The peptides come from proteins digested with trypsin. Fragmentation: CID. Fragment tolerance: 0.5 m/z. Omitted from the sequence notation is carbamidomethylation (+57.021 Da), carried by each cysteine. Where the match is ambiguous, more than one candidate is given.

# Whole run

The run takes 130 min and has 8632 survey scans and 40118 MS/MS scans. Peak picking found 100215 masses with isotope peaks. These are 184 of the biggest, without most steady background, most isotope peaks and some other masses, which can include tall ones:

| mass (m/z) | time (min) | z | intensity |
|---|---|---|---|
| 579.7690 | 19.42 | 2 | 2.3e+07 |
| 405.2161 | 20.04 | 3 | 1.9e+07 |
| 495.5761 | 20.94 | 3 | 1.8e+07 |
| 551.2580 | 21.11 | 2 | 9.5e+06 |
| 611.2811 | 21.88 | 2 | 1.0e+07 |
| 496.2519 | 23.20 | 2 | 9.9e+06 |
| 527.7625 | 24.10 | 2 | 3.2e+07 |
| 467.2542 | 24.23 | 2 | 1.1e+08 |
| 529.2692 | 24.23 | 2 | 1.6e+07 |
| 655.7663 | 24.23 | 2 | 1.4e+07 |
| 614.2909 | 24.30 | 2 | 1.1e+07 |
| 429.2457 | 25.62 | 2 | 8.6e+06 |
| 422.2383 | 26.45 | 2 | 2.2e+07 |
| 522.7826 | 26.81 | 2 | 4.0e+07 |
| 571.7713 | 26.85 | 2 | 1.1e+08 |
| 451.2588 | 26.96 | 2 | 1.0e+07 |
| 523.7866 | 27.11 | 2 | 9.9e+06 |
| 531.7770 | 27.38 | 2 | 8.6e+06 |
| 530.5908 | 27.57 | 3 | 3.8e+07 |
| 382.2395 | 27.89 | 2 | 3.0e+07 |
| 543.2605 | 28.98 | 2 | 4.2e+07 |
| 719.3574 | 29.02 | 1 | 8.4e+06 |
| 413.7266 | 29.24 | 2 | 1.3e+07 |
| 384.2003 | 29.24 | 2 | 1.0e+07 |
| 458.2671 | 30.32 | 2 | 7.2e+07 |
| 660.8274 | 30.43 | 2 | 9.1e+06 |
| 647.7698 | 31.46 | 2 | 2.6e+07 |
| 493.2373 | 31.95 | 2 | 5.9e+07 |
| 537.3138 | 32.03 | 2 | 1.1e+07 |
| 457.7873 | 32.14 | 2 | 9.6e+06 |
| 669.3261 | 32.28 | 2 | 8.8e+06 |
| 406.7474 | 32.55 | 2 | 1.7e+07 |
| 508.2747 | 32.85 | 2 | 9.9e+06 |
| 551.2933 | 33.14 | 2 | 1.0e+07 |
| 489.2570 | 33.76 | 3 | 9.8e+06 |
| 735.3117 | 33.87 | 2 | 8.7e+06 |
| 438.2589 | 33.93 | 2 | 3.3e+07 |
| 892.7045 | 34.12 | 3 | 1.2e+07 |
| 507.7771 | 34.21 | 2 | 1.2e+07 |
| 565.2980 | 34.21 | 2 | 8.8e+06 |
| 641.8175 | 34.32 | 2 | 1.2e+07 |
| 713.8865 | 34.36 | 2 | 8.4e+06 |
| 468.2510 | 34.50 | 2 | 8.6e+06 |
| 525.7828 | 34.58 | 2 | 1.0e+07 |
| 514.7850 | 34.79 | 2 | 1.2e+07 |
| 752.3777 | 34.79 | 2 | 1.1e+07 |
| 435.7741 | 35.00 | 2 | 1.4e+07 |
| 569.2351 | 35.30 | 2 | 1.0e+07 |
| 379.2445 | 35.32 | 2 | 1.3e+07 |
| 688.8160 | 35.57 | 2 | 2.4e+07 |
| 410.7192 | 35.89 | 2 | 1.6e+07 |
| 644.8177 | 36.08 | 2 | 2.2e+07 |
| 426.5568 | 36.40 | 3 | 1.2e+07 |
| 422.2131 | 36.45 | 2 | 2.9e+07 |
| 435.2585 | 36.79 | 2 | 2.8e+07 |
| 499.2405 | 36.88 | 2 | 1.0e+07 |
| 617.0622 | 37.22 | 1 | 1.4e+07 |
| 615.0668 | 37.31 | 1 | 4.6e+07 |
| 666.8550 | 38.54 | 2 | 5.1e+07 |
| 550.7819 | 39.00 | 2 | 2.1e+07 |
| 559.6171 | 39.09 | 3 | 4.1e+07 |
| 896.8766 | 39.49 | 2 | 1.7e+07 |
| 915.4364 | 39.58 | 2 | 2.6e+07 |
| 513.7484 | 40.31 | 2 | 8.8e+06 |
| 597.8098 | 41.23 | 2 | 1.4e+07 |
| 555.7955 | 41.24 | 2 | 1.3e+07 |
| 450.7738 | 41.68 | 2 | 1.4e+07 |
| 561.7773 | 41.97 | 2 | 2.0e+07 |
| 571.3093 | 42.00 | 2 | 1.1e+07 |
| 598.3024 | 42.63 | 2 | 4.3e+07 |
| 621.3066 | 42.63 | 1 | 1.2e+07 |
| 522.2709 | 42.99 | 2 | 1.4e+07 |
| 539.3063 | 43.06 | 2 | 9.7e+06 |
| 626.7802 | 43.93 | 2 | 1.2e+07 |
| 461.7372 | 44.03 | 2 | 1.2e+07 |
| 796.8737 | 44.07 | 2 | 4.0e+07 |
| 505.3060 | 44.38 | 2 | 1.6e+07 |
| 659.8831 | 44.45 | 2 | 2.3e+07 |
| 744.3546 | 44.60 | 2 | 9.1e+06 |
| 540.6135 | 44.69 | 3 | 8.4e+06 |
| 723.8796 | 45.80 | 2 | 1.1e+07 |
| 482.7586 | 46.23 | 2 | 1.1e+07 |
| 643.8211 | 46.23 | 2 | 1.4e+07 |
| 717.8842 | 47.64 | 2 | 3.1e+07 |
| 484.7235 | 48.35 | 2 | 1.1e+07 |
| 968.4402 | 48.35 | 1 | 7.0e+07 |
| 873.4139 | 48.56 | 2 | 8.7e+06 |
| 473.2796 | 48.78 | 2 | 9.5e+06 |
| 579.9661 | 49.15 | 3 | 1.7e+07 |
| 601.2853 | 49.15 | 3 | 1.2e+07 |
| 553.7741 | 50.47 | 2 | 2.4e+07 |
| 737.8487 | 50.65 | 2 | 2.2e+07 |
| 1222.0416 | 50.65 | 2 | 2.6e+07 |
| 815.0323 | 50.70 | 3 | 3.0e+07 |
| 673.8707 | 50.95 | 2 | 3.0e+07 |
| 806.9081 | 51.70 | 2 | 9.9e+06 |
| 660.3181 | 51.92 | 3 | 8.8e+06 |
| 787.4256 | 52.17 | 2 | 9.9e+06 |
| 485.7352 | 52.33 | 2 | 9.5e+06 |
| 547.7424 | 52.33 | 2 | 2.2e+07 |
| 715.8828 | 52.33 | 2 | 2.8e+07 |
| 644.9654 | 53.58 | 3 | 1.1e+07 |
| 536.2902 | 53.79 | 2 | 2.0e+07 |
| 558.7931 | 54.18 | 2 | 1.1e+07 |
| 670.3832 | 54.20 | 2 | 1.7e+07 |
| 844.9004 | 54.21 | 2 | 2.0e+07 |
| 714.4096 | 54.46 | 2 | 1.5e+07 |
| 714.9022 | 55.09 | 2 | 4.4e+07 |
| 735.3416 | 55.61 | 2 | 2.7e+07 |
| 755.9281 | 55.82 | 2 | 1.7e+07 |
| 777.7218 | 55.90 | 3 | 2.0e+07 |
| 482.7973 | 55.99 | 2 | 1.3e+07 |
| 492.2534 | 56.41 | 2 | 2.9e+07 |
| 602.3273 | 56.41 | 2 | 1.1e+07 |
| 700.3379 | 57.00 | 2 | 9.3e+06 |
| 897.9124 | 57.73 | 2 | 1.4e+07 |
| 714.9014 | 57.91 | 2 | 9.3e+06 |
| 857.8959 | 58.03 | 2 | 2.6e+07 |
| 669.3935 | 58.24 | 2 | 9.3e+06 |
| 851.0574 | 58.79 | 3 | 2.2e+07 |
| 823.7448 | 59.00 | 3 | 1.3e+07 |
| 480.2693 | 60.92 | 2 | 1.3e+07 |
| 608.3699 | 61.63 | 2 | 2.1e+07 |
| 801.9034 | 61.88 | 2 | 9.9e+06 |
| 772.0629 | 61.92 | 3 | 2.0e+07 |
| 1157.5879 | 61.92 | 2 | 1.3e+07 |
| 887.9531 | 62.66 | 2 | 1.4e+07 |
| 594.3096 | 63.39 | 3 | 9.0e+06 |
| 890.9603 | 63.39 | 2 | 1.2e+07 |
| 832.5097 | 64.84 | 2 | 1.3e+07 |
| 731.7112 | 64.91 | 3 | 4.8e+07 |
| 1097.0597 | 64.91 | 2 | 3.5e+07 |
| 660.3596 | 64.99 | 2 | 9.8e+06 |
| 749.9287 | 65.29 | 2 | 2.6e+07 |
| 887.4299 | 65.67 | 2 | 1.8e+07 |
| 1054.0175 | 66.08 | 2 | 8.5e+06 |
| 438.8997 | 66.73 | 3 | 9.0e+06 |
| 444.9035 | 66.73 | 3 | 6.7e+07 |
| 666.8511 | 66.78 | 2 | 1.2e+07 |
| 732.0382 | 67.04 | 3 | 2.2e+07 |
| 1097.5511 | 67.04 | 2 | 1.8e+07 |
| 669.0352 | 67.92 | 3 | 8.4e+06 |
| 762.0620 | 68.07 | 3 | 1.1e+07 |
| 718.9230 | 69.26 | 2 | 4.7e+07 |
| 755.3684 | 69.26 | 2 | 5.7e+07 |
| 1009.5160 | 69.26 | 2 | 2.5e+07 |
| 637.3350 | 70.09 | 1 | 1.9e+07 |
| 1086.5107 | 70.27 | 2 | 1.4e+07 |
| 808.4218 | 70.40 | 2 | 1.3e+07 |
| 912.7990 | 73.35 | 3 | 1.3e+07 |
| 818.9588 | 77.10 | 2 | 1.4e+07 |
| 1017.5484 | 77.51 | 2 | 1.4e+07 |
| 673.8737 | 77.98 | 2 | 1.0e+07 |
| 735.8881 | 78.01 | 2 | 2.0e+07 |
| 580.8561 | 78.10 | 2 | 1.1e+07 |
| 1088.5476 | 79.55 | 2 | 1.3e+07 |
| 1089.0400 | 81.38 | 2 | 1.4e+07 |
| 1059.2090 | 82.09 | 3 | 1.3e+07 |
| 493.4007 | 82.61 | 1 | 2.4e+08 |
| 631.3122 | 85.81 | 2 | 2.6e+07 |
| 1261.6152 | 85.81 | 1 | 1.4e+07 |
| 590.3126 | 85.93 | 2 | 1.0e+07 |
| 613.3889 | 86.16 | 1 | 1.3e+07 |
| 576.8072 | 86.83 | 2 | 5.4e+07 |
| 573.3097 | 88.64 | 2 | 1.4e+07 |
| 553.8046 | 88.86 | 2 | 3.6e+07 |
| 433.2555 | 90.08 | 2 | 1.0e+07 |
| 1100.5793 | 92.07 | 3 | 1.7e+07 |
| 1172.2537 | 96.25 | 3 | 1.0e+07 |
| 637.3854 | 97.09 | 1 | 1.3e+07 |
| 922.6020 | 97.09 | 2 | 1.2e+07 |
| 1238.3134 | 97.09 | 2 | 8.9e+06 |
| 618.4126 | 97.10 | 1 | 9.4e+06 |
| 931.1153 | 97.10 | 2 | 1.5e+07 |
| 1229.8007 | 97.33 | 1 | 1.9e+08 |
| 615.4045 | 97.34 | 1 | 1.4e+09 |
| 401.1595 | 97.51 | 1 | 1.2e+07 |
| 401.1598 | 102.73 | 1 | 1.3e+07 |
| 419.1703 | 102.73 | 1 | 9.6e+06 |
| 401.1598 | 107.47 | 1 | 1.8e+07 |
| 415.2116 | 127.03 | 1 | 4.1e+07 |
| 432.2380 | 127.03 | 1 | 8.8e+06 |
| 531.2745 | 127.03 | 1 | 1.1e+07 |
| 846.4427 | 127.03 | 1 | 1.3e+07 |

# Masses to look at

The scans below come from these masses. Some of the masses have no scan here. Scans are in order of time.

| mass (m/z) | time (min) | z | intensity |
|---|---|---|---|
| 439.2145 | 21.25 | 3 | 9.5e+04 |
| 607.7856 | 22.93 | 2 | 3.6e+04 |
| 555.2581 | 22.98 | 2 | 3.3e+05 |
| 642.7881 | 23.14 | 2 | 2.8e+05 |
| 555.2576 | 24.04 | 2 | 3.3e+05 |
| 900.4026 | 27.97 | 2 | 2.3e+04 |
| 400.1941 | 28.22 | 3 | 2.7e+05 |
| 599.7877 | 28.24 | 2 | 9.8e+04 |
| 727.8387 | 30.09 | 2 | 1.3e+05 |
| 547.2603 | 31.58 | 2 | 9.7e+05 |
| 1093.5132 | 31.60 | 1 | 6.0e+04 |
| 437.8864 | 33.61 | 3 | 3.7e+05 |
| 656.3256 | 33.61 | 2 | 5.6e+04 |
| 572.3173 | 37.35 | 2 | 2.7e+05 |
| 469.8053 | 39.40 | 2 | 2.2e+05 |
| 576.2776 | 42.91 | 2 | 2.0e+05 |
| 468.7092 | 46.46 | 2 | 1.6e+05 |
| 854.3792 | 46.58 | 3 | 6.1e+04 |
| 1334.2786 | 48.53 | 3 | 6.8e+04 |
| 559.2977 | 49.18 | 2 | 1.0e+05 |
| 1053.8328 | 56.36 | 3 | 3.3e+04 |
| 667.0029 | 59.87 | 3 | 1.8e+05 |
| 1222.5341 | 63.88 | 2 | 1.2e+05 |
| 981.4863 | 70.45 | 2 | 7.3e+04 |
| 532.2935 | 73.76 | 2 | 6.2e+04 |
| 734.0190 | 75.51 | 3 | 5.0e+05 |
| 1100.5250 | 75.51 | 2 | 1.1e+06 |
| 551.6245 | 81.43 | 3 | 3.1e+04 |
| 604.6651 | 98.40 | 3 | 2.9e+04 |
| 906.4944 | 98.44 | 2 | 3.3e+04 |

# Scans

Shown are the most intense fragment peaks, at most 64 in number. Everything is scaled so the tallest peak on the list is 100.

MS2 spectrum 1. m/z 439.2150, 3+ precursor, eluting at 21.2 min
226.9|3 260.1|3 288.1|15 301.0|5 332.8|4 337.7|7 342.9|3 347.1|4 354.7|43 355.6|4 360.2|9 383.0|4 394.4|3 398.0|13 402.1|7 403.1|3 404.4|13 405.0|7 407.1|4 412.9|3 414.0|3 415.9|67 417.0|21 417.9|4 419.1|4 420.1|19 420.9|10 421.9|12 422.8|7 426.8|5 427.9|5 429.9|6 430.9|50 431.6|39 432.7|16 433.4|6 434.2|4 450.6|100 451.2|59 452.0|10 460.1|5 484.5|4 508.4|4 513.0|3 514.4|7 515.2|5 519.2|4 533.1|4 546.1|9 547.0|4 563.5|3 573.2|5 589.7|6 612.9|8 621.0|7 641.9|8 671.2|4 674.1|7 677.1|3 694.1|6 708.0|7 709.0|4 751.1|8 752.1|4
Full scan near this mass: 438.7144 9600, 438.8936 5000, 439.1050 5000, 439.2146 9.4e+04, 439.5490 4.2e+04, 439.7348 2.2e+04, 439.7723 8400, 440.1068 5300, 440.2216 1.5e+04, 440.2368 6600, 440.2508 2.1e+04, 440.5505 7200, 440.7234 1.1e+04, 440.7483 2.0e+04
Sequences that fit: {"HYDPEKEELR": 0.99}
Peak identities: 288.1 is y2, 546.1 is y4, 674.1 is y5, 451.2 is y7^2, 301.0 is b2, 415.9 is b3, 513.0 is b4, 641.9 is b5, 398.0 is b3-H2O, 547.0 is y4 isotope

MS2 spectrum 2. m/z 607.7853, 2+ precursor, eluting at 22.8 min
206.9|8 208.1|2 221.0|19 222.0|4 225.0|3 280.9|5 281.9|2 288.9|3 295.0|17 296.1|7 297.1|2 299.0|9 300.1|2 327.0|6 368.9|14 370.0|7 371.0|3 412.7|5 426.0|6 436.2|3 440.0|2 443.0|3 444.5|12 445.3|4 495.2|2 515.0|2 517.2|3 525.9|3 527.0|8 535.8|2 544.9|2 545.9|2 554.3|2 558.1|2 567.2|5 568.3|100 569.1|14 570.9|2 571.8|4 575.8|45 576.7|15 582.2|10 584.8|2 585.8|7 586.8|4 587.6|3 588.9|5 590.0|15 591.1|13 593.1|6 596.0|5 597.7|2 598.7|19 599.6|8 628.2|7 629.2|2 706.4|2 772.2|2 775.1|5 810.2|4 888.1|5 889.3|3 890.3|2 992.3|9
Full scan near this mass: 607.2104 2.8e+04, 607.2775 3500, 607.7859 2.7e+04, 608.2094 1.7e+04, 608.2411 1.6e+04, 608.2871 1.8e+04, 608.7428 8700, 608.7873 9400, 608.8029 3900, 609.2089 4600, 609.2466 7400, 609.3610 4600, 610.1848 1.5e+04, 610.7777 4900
Sequences that fit: {"YYLM[Oxidation]TTHGGR": 0.99}
Peak identities: 288.9 is y3, 426.0 is y4, 527.0 is y5, 628.2 is y6, 444.5 is y8^2, 327.0 is b2, 440.0 is b3, 299.0 is a2, 598.7 is p-H2O^2, 629.2 is y6 isotope

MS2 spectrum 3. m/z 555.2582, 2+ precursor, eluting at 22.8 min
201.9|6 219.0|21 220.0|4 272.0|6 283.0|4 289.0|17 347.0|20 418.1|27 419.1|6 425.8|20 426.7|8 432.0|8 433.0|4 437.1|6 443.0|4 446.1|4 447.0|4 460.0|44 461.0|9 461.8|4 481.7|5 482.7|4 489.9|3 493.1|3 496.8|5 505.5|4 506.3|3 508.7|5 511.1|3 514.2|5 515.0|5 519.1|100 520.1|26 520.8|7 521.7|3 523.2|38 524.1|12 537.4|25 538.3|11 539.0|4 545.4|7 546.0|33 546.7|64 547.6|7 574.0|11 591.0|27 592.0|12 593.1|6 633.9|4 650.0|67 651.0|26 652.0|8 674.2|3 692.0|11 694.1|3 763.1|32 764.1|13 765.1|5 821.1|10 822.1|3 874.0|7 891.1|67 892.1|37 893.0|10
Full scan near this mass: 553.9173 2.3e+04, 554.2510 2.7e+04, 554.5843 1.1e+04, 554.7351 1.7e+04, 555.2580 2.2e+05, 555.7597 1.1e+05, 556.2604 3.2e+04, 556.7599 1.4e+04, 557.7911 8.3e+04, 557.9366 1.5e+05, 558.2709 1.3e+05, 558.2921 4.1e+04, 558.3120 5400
Sequences that fit: {"AM[Oxidation]QLMTENR": 0.99}
Peak identities: 289.0 is y2, 418.1 is y3, 519.1 is y4, 650.0 is y5, 763.1 is y6, 891.1 is y7, 219.0 is b2, 347.0 is b3, 460.0 is b4, 591.0 is b5, 692.0 is b6, 821.1 is b7, 272.0 is y2-NH3, 443.0 is b4-NH3, 574.0 is b5-NH3, 674.2 is b6-H2O, 546.0 is p-H2O^2, 419.1 is y3 isotope, 461.0 is b4 isotope, 520.1 is y4 isotope, 592.0 is b5 isotope, 651.0 is y5 isotope, 764.1 is y6 isotope, 822.1 is b7 isotope, 892.1 is y7 isotope

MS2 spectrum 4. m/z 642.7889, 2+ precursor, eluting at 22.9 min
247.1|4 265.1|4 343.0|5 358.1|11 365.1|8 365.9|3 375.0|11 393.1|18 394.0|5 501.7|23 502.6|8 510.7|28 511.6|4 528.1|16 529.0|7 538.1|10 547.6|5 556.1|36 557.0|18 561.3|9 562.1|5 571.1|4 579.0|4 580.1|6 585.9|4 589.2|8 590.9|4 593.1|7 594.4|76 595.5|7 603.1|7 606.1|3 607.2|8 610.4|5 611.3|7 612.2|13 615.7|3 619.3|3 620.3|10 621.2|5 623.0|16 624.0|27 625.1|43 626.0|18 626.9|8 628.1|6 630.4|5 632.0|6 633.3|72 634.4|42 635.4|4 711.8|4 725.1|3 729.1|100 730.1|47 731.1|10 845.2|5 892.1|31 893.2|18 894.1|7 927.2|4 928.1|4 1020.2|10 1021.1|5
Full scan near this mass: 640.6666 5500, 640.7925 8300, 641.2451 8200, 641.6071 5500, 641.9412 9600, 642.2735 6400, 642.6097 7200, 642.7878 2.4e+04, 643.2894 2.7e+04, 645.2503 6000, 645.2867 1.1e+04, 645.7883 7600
Sequences that fit: {"YTQYPCNPNK": 0.99}
Peak identities: 358.1 is y3, 632.0 is y5, 729.1 is y6, 892.1 is y7, 1020.2 is y8, 510.7 is y8^2, 561.3 is y9^2, 265.1 is b2, 393.1 is b3, 556.1 is b4, 927.2 is b7, 247.1 is b2-H2O, 375.0 is b3-H2O, 538.1 is b4-H2O, 528.1 is a4, 633.3 is p-H2O^2, 394.0 is b3 isotope, 730.1 is y6 isotope, 893.2 is y7 isotope, 1021.1 is y8 isotope

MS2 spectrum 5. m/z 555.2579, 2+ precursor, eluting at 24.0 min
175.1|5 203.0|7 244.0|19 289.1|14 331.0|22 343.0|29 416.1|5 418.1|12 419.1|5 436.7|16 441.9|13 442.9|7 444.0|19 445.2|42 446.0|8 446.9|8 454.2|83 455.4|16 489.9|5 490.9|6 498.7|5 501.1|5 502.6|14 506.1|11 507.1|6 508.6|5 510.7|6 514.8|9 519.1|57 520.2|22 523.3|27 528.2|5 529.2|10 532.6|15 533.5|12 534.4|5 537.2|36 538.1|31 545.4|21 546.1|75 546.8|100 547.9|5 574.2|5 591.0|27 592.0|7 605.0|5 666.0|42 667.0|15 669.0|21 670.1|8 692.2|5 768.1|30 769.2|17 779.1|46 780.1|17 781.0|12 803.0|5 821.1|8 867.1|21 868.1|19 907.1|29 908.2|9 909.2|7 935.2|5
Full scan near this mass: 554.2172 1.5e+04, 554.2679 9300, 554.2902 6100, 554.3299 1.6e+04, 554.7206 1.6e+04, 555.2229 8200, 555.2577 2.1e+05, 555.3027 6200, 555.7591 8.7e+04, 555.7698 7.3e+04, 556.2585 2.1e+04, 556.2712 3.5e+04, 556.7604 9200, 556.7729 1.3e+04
Same precursor as scan 3. A modification may sit on another residue here, which would move the fragments between the two sites. The peaks in common include that scan's b5, b6, b7, y2, y3 and y4.
Sequences that fit: {"AMQLM[Oxidation]TENR": 0.99}
Peak identities: 289.1 is y2, 418.1 is y3, 519.1 is y4, 666.0 is y5, 779.1 is y6, 907.1 is y7, 454.2 is y7^2, 203.0 is b2, 331.0 is b3, 444.0 is b4, 591.0 is b5, 692.2 is b6, 821.1 is b7, 935.2 is b8, 501.1 is y4-H2O, 574.2 is b5-NH3, 803.0 is b7-H2O, 546.1 is p-H2O^2, 419.1 is y3 isotope, 520.2 is y4 isotope, 592.0 is b5 isotope, 667.0 is y5 isotope, 780.1 is y6 isotope, 908.2 is y7 isotope

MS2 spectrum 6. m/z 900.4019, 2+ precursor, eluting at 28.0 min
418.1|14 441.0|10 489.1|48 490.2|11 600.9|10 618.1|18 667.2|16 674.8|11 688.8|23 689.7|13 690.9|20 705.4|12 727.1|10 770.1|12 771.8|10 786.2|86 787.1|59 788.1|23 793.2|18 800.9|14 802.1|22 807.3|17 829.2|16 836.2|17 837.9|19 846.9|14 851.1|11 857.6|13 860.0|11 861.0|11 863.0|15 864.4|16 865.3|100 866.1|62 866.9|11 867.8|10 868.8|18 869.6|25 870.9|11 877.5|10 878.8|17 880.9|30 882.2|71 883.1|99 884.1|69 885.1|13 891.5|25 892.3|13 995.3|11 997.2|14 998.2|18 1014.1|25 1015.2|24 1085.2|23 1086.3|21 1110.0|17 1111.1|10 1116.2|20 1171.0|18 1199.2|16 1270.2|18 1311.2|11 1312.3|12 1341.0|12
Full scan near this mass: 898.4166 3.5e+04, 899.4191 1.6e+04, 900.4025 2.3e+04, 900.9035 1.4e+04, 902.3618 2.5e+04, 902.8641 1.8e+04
Sequences that fit: {"PTLECNGQNPAEAQDR": 0.99}
Peak identities: 418.1 is y3, 489.1 is y4, 618.1 is y5, 786.2 is y7, 1085.2 is y10, 1199.2 is y11, 441.0 is b4, 600.9 is b5, 1014.1 is b9, 1311.2 is b12, 882.2 is b8-H2O, 997.2 is b9-NH3, 883.1 is b8-NH3 or y8-NH3, 891.5 is p-H2O^2, 490.2 is y4 isotope

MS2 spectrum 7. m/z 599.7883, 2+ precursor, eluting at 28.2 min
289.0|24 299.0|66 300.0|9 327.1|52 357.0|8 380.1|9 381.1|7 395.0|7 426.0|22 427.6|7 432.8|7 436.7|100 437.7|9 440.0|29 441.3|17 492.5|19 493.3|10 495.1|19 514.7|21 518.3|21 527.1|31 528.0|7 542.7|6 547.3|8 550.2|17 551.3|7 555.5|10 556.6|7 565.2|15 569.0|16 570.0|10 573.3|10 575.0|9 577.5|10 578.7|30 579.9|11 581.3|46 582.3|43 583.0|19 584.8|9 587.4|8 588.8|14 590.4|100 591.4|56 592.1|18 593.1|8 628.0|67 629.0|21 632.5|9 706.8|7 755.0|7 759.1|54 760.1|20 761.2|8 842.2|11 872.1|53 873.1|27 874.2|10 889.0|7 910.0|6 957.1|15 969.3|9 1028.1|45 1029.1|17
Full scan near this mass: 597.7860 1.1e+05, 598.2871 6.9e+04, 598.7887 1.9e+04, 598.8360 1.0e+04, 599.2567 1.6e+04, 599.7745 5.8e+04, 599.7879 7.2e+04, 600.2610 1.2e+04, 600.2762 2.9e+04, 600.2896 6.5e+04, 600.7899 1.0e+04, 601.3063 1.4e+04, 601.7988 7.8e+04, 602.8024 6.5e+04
Against scan 2, the neutral mass is about 15.99 Da lighter. Recurring here: scan 2's b2, b3, y3, y4, y5 and y6. Shifted by that mass, divided by the ion's charge: scan 2's y8^2 to 436.7.
Sequences that fit: {"YYLMTTHGGR": 0.99}
Peak identities: 289.0 is y3, 426.0 is y4, 527.1 is y5, 628.0 is y6, 759.1 is y7, 380.1 is y7^2, 872.1 is y8, 436.7 is y8^2, 518.3 is y9^2, 327.1 is b2, 440.0 is b3, 427.6 is y8-H2O^2, 755.0 is b6-H2O, 299.0 is a2, 590.4 is p-H2O^2, 528.0 is y5 isotope, 629.0 is y6 isotope, 760.1 is y7 isotope, 873.1 is y8 isotope

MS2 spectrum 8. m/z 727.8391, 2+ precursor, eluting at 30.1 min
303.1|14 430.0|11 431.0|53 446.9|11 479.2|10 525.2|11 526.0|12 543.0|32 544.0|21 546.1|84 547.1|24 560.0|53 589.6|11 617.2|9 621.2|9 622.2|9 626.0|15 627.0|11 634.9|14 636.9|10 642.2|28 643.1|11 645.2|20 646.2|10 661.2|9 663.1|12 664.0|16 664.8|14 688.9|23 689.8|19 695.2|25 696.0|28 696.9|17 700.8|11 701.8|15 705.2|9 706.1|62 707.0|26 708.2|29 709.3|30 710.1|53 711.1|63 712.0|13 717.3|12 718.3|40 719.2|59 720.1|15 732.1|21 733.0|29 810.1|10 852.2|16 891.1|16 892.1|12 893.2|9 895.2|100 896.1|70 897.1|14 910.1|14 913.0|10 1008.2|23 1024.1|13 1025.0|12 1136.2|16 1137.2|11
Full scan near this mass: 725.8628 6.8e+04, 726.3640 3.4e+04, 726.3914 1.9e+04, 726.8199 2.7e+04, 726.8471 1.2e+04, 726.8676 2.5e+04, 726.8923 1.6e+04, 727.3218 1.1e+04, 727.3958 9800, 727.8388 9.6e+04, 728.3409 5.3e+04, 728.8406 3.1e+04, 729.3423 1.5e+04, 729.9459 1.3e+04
Sequences that fit: {"GNM[Oxidation]QLYSVDQQR": 0.99}
Peak identities: 431.0 is y3, 546.1 is y4, 645.2 is y5, 732.1 is y6, 895.2 is y7, 1008.2 is y8, 642.2 is y10^2, 446.9 is b4, 560.0 is b5, 810.1 is b7, 430.0 is b4-NH3, 543.0 is b5-NH3, 705.2 is b6-H2O, 706.1 is b6-NH3, 695.2 is a6, 547.1 is y4 isotope, 646.2 is y5 isotope, 707.0 is b6-NH3 isotope, 896.1 is y7 isotope

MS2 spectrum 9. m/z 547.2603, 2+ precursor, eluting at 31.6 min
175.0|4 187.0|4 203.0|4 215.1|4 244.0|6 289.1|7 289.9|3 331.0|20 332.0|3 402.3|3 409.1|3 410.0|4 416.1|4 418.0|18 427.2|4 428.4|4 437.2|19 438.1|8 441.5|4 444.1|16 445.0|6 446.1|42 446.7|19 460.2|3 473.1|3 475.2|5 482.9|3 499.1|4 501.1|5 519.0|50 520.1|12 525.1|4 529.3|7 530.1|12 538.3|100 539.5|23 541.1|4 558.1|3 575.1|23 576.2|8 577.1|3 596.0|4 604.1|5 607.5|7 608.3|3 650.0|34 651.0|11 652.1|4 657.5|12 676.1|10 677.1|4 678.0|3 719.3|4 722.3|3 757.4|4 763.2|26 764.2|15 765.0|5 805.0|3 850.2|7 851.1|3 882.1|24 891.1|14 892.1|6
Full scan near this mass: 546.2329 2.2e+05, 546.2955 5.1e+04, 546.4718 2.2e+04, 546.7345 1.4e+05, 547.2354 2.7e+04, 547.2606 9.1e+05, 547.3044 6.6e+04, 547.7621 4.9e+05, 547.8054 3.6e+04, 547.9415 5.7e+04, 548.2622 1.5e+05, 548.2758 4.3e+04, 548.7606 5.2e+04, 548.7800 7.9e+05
Relative to scan 5, the neutral mass is about 16.00 Da lighter. Shared peaks include that scan's b2, b3, b4, y2, y3 and y4. Shifted by that mass: that scan's b5 to 575.1, b6 to 676.1, b7 to 805.0, y5 to 650.0, y6 to 763.2.
Sequences that fit: {"AMQLMTENR": 0.99}
Peak identities: 289.1 is y2, 418.0 is y3, 519.0 is y4, 650.0 is y5, 763.2 is y6, 891.1 is y7, 446.1 is y7^2, 203.0 is b2, 331.0 is b3, 444.1 is b4, 575.1 is b5, 676.1 is b6, 805.0 is b7, 501.1 is y4-H2O, 437.2 is y7-H2O^2, 558.1 is b5-NH3, 538.3 is p-H2O^2, 445.0 is b4 isotope, 520.1 is y4 isotope, 576.2 is b5 isotope, 651.0 is y5 isotope, 677.1 is b6 isotope, 764.2 is y6 isotope, 892.1 is y7 isotope

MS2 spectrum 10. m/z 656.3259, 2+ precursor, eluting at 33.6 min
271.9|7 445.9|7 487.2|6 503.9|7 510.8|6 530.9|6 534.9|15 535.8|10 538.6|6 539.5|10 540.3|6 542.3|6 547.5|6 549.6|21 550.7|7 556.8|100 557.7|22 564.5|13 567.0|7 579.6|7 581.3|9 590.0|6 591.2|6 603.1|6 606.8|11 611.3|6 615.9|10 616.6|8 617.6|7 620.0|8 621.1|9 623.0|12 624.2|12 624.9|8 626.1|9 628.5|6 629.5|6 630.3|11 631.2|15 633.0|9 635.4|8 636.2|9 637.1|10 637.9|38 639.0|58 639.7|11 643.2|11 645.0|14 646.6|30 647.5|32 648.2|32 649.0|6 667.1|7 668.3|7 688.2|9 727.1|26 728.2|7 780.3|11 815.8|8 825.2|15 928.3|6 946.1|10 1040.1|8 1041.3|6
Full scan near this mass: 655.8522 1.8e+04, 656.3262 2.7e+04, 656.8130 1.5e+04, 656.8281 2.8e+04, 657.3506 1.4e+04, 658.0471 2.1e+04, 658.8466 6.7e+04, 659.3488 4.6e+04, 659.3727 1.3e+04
Sequences that fit: {"NENEHGFVIPR": 0.90}
Peak identities: 271.9 is y2, 631.2 is y5, 688.2 is y6, 825.2 is y7, 534.9 is y9^2, 487.2 is b4, 647.5 is p-H2O^2, 648.2 is p-NH3^2

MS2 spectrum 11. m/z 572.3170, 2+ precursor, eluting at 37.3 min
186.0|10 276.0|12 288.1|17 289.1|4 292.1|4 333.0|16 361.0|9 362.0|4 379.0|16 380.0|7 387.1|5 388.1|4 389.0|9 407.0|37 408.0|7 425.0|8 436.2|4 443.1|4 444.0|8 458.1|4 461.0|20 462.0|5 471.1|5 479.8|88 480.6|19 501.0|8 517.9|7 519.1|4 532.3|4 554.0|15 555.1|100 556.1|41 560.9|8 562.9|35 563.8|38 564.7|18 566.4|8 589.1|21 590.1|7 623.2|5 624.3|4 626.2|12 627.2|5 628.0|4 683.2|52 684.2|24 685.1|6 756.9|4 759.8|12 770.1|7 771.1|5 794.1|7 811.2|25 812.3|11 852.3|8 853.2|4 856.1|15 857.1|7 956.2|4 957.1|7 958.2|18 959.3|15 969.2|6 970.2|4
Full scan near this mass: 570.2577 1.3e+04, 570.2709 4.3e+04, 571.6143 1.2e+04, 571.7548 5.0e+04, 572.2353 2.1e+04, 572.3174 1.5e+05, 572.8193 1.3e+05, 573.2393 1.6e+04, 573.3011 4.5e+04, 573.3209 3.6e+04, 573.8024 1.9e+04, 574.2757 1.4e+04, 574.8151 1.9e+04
Sequences that fit: {"GQFQGAPAVIR": 0.99}
Peak identities: 288.1 is y2, 387.1 is y3, 458.1 is y4, 555.1 is y5, 626.2 is y6, 683.2 is y7, 811.2 is y8, 958.2 is y9, 479.8 is y9^2, 186.0 is b2, 333.0 is b3, 461.0 is b4, 517.9 is b5, 589.1 is b6, 856.1 is b9, 969.2 is b10, 443.1 is b4-H2O, 444.0 is b4-NH3, 501.0 is b5-NH3, 562.9 is p-H2O^2, 462.0 is b4 isotope, 556.1 is y5 isotope, 590.1 is b6 isotope, 627.2 is y6 isotope, 684.2 is y7 isotope, 812.3 is y8 isotope, 857.1 is b9 isotope, 970.2 is b10 isotope

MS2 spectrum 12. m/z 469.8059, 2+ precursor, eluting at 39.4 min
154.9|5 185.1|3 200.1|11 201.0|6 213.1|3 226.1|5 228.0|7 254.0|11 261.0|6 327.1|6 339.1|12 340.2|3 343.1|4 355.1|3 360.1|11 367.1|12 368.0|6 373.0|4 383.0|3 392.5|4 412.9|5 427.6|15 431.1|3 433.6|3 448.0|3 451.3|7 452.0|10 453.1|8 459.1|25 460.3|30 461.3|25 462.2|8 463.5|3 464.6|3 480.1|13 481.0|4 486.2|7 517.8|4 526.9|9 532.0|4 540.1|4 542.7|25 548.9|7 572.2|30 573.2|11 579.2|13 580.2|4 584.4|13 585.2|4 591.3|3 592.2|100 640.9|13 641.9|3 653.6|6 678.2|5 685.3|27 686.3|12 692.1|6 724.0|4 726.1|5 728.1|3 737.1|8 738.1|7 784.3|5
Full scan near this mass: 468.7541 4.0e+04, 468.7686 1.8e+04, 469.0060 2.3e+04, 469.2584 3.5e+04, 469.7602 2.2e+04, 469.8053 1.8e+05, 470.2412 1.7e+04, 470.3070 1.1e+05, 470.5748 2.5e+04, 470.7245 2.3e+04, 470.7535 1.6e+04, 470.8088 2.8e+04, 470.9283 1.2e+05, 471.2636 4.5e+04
Sequences that fit: {"GPVILVVNK": 0.99}
Peak identities: 261.0 is y2, 360.1 is y3, 459.1 is y4, 572.2 is y5, 685.3 is y6, 784.3 is y7, 154.9 is b2, 254.0 is b3, 367.1 is b4, 480.1 is b5, 579.2 is b6, 678.2 is b7, 226.1 is a3, 339.1 is a4, 481.0 is b5 isotope, 573.2 is y5 isotope, 580.2 is b6 isotope, 686.3 is y6 isotope

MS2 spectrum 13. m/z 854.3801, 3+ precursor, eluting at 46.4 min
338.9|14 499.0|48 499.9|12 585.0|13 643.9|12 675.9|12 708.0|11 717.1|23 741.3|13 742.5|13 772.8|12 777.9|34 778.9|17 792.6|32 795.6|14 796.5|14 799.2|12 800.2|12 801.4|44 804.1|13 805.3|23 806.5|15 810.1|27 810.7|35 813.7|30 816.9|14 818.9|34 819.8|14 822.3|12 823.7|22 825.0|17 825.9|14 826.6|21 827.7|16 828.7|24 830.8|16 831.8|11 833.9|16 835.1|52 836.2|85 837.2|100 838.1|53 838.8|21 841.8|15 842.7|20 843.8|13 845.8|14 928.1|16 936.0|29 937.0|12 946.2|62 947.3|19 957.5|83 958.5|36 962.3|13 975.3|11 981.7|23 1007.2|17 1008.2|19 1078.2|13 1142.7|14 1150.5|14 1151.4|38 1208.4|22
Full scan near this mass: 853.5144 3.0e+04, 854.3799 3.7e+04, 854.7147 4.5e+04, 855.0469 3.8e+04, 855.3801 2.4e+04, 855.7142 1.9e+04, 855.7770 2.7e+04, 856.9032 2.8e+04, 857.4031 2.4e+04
Sequences that fit: {"VKDQGSCGACWSFAATGAM[Oxidation]EGINK": 0.90}
Peak identities: 777.9 is y7, 835.1 is y8, 936.0 is y9, 1007.2 is y10, 1078.2 is y11, 813.7 is b15^2, 804.1 is b15-H2O^2 or a8, 778.9 is y7 isotope, 937.0 is y9 isotope

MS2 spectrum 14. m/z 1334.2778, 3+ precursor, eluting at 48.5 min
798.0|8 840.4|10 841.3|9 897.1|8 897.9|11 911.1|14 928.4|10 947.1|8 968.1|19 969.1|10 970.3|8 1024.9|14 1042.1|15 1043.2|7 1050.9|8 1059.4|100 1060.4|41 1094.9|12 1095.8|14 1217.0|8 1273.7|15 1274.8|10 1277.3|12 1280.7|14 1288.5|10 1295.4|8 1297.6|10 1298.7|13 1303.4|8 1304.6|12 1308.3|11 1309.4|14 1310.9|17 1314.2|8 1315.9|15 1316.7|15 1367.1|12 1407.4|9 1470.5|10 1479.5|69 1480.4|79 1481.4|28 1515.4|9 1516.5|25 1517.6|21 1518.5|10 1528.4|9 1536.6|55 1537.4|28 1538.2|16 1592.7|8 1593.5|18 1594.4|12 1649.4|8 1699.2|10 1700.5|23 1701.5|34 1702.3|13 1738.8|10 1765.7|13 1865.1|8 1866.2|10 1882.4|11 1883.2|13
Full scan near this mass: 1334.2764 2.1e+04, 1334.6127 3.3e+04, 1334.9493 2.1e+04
Sequences that fit: {"QAEAAESQLNPQADDENAPQVNSSVETETNKDLEEAK via the M+1 peak": 0.85, "other": 0.15}
Peak identities: 1592.7 is y14, 947.1 is y17^2, 1059.4 is y19^2, 1217.0 is y22^2, 1367.1 is y25^2, 1479.5 is y27^2, 1536.6 is y28^2, 1593.5 is y29^2, 1765.7 is y32^2, 928.4 is b9, 1297.6 is b25^2, 1094.9 is y20^2 or b21-H2O^2

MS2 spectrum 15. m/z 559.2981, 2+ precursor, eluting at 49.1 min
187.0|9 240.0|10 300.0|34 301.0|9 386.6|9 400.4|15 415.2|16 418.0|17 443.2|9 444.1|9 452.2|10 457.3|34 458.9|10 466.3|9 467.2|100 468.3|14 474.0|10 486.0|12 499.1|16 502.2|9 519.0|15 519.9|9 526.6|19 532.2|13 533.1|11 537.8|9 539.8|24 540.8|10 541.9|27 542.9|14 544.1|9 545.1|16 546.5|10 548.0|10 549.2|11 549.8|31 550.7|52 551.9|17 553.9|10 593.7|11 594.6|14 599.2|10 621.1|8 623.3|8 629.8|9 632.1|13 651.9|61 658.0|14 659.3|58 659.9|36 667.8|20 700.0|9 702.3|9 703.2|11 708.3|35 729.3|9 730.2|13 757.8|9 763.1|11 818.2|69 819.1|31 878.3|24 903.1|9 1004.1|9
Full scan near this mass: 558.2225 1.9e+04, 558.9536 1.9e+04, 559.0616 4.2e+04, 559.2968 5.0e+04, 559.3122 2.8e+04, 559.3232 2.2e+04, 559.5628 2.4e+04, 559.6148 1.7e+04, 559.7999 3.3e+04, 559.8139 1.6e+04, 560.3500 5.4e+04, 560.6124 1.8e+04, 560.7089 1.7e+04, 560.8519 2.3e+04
Sequences that fit: {"IWDAITGDVK": 0.99}
Peak identities: 418.0 is y4, 519.0 is y5, 632.1 is y6, 703.2 is y7, 818.2 is y8, 300.0 is b2, 415.2 is b3, 486.0 is b4, 599.2 is b5, 700.0 is b6, 549.8 is p-H2O^2, 819.1 is y8 isotope

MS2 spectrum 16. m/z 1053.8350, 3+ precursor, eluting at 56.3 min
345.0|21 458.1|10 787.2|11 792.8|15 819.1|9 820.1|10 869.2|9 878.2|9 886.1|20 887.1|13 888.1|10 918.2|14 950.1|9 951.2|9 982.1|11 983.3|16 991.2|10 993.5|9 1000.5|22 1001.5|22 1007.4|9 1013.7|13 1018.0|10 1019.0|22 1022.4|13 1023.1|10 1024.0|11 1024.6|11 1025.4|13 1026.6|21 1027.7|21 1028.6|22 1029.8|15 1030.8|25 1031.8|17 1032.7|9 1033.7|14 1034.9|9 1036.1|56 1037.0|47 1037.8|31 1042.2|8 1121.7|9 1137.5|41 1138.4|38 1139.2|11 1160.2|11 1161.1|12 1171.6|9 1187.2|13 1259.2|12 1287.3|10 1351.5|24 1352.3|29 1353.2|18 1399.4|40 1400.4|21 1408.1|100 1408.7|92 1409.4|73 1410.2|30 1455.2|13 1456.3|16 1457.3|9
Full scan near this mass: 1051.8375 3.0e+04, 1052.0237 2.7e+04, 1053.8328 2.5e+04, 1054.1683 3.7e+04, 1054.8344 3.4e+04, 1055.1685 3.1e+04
Sequences that fit: {"VVEQMEAVGTESGSTAKPVVIEDCGQLPDN": 0.99}
Peak identities: 345.0 is y3, 458.1 is y4, 918.2 is y8, 1137.5 is y22^2, 1187.2 is y23^2, 1287.3 is y25^2, 787.2 is b7, 1000.5 is b20^2, 1121.7 is b22^2, 1259.2 is b24^2, 1351.5 is b26^2, 1408.1 is b27^2, 1399.4 is b27-H2O^2

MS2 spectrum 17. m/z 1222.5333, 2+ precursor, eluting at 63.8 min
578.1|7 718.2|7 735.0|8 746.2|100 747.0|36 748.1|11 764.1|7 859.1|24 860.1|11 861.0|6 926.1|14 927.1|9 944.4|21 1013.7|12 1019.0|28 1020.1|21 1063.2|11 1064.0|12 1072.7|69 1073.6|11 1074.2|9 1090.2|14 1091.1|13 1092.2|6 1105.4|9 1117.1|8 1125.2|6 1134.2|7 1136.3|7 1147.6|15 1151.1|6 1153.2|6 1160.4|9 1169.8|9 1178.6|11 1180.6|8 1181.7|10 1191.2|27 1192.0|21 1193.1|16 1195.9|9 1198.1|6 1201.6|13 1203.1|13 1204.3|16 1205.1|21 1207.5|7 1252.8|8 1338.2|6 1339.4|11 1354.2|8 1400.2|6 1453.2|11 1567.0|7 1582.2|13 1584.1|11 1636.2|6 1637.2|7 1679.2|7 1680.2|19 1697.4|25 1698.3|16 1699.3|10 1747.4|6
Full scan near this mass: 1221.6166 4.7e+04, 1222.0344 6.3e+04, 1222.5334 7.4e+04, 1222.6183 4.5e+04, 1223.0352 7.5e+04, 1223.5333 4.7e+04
Sequences that fit: {"LGEPAETYEDFTACLPANECR via the M+1 peak": 0.99}
Peak identities: 578.1 is y4, 746.2 is y6, 859.1 is y7, 1019.0 is y8, 1090.2 is y9, 1191.2 is y10, 1338.2 is y11, 1453.2 is y12, 1582.2 is y13, 1072.7 is y18^2, 1105.4 is b10, 1697.4 is b15, 718.2 is y12-H2O^2, 747.0 is y6 isotope, 860.1 is y7 isotope, 1020.1 is y8 isotope, 1192.0 is y10 isotope, 1698.3 is b15 isotope

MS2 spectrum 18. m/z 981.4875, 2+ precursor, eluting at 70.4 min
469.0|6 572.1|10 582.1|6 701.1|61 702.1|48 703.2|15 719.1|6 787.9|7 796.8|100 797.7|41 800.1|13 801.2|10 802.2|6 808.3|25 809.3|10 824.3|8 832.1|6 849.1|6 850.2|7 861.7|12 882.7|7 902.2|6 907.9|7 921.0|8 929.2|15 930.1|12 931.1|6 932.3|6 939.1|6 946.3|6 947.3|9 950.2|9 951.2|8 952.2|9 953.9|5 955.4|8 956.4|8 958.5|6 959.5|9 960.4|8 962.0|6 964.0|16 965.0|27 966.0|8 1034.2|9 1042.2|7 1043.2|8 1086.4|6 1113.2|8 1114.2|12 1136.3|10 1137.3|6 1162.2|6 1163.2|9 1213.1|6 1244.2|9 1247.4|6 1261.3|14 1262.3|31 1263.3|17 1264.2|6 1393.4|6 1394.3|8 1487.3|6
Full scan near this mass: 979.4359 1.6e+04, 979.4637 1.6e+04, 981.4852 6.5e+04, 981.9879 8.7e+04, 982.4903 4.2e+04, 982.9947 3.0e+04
Sequences that fit: {"DLSCPLYAIEVPSEVNR": 0.55, "other": 0.45}
Peak identities: 701.1 is y6, 800.1 is y7, 929.2 is y8, 1042.2 is y9, 849.1 is b7, 1162.2 is b10, 1261.3 is b11, 902.2 is b8-H2O

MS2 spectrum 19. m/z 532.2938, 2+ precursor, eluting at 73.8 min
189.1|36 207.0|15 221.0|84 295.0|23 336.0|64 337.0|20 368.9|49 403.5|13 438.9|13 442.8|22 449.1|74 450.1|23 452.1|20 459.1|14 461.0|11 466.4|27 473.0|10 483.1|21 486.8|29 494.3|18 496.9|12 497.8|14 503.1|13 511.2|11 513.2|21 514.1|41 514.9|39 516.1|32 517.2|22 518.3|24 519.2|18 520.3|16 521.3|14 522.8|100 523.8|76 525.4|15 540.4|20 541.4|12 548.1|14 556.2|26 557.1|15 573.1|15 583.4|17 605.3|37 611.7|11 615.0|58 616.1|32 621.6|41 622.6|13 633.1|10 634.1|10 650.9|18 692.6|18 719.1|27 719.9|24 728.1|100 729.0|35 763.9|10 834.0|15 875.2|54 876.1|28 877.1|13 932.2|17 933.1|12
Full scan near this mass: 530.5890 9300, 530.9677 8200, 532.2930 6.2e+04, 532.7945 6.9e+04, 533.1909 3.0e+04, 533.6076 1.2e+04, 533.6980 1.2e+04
Sequences that fit: {"TGAATNVIFGL": 0.98}
Peak identities: 189.1 is y2, 336.0 is y3, 449.1 is y4, 548.1 is y5, 615.0 is b7, 728.1 is b8, 875.2 is b9, 932.2 is b10, 522.8 is p-H2O^2, 450.1 is y4 isotope, 616.1 is b7 isotope, 729.0 is b8 isotope, 876.1 is b9 isotope, 933.1 is b10 isotope

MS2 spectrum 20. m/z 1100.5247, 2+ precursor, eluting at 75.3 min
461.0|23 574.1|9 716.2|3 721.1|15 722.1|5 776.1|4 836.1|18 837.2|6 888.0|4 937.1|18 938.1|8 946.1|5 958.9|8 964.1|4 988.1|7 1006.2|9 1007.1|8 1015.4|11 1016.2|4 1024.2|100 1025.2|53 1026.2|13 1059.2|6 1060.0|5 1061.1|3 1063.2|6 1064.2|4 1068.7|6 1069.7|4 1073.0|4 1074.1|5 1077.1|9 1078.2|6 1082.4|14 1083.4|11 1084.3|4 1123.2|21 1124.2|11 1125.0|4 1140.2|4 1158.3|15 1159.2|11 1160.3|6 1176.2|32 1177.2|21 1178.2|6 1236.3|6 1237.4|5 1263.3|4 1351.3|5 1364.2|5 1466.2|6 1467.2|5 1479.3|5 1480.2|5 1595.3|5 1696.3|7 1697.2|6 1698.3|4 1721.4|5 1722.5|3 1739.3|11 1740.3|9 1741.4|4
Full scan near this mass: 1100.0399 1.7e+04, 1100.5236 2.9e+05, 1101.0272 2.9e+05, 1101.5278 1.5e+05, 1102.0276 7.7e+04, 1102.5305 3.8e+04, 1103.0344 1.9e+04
Sequences that fit: {"GILGYTEDDLVSTDFIGDNR": 0.99}
Peak identities: 461.0 is y4, 574.1 is y5, 721.1 is y6, 836.1 is y7, 937.1 is y8, 1024.2 is y9, 1123.2 is y10, 1236.3 is y11, 1351.3 is y12, 958.9 is y17^2, 1015.4 is y18^2, 964.1 is b9, 1077.1 is b10, 1176.2 is b11, 1263.3 is b12, 1364.2 is b13, 1479.3 is b14, 716.2 is b7-H2O, 946.1 is b9-H2O, 1059.2 is b10-H2O, 1158.3 is b11-H2O, 1721.4 is b16-H2O, 1006.2 is y9-H2O or y18-H2O^2, 722.1 is y6 isotope, 837.2 is y7 isotope, 938.1 is y8 isotope, 1025.2 is y9 isotope, 1078.2 is b10 isotope, 1124.2 is y10 isotope, 1159.2 is b11-H2O isotope, 1177.2 is b11 isotope, 1237.4 is y11 isotope, 1480.2 is b14 isotope, 1722.5 is b16-H2O isotope

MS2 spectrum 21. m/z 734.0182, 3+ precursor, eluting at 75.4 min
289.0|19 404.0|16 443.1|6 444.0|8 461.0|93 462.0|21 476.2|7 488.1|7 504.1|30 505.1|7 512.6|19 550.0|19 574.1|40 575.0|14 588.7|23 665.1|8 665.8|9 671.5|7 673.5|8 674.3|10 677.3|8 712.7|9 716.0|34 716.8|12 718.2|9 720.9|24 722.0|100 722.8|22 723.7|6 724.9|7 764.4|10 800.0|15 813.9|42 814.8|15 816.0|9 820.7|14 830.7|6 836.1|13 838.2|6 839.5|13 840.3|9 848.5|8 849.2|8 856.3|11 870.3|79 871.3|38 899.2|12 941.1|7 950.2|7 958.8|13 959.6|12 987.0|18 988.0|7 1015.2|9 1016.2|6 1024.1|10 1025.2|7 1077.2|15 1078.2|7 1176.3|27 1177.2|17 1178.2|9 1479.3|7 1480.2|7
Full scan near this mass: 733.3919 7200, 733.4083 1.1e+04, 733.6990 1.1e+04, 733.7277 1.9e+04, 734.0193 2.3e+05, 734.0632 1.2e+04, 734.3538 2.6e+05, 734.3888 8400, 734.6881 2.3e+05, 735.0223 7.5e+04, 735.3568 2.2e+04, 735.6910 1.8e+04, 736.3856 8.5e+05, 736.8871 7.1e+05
Same neutral mass as scan 20, at another charge and at about the same time. The peaks in common include scan 20's b14, y4, y5, y6, y7, y9, y17^2 and y18^2.
Sequences that fit: {"GILGYTEDDLVSTDFIGDNR": 0.99}
Peak identities: 289.0 is y2, 404.0 is y3, 461.0 is y4, 574.1 is y5, 720.9 is y6, 836.1 is y7, 1024.1 is y9, 512.6 is y9^2, 958.8 is y17^2, 1015.2 is y18^2, 504.1 is b5, 1077.2 is b10, 1176.3 is b11, 588.7 is b11^2, 1479.3 is b14, 813.9 is b15^2, 870.3 is b16^2, 899.2 is b17^2, 443.1 is y4-H2O, 444.0 is y4-NH3, 724.9 is y13-H2O^2, 476.2 is a5, 462.0 is y4 isotope, 505.1 is b5 isotope, 575.0 is y5 isotope, 1025.2 is y9 isotope, 1078.2 is b10 isotope, 1177.2 is b11 isotope, 1480.2 is b14 isotope

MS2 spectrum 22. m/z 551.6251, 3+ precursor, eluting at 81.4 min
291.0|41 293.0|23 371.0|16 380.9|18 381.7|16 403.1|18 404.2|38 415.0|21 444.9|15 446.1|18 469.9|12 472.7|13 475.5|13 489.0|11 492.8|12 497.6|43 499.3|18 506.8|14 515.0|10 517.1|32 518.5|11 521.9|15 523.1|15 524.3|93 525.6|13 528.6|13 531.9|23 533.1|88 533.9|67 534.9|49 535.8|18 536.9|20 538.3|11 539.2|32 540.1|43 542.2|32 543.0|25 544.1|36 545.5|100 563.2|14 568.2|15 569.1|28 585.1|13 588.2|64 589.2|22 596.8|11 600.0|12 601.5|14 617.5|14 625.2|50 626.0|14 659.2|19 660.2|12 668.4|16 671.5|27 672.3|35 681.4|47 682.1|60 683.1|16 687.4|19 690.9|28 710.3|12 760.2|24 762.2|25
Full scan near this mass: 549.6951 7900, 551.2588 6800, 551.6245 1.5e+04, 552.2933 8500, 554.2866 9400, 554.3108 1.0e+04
Sequences that fit: {"FESEVVAMTAALLGSK": 0.95}
Peak identities: 291.0 is y3, 404.2 is y4, 517.1 is y5, 588.2 is y6, 659.2 is y7, 446.1 is y9^2, 762.2 is b7, 497.6 is b9^2, 533.1 is b10^2, 625.2 is b12^2, 682.1 is b13^2, 710.3 is b14^2, 524.3 is b10-H2O^2, 545.5 is p-H2O^3, 589.2 is y6 isotope

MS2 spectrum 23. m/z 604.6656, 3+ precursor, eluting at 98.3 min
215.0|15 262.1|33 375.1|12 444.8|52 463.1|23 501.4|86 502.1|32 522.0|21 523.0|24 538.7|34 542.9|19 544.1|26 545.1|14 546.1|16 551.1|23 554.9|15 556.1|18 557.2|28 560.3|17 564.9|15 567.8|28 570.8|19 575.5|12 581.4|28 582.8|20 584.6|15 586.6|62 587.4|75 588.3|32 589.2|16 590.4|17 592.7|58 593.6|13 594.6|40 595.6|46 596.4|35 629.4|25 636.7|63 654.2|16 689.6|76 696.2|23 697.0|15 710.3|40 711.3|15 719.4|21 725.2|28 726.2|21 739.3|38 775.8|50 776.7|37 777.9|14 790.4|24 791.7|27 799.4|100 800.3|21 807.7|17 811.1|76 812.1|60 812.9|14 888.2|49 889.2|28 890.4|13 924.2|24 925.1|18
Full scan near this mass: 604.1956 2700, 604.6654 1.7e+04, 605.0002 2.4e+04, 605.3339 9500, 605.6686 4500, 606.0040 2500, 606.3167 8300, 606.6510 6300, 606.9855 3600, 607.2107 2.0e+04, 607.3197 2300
Sequences that fit: {"TIGGLIVAYLDSSFLDK": 0.99}
Peak identities: 262.1 is y2, 375.1 is y3, 522.0 is y4, 696.2 is y6, 811.1 is y7, 924.2 is y8, 544.1 is y9^2, 629.4 is y11^2, 799.4 is y15^2, 215.0 is b2, 554.9 is b6, 654.2 is b7, 725.2 is b8, 888.2 is b9, 444.8 is b9^2, 501.4 is b10^2, 719.4 is b14^2, 775.8 is b15^2, 636.7 is b13-H2O^2, 710.3 is b14-H2O^2, 889.2 is b9 isotope

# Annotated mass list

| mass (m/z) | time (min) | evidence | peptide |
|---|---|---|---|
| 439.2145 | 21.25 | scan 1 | HYDPEKEELR |
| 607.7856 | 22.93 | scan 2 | YYLM[Oxidation]TTHGGR |
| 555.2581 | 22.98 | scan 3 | AM[Oxidation]QLMTENR |
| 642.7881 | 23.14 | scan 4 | YTQYPCNPNK |
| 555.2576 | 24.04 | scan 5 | AMQLM[Oxidation]TENR |
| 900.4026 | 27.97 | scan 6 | PTLECNGQNPAEAQDR |
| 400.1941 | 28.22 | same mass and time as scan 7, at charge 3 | YYLMTTHGGR |
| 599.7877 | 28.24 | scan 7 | YYLMTTHGGR |
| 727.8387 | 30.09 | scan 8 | GNM[Oxidation]QLYSVDQQR |
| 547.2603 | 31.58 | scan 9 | AMQLMTENR |
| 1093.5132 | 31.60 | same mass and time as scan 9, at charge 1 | AMQLMTENR |
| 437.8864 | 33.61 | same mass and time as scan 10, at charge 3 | NENEHGFVIPR |
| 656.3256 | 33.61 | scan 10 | NENEHGFVIPR |
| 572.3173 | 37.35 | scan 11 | GQFQGAPAVIR |
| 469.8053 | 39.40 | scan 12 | GPVILVVNK |
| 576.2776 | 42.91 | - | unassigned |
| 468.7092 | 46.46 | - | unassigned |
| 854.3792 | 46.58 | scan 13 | VKDQGSCGACWSFAATGAM[Oxidation]EGINK |
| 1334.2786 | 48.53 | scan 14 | QAEAAESQLNPQADDENAPQVNSSVETETNKDLEEAK via the M+1 peak |
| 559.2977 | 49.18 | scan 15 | IWDAITGDVK |
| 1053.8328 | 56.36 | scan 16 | VVEQMEAVGTESGSTAKPVVIEDCGQLPDN |
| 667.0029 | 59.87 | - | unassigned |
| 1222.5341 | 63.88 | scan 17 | LGEPAETYEDFTACLPANECR via the M+1 peak |
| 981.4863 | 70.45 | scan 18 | DLSCPLYAIEVPSEVNR (uncertain) |
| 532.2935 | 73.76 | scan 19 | TGAATNVIFGL |
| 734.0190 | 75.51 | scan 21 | GILGYTEDDLVSTDFIGDNR |
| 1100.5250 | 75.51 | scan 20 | GILGYTEDDLVSTDFIGDNR |
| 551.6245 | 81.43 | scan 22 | FESEVVAMTAALLGSK |
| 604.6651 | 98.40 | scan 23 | TIGGLIVAYLDSSFLDK |
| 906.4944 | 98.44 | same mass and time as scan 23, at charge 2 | TIGGLIVAYLDSSFLDK |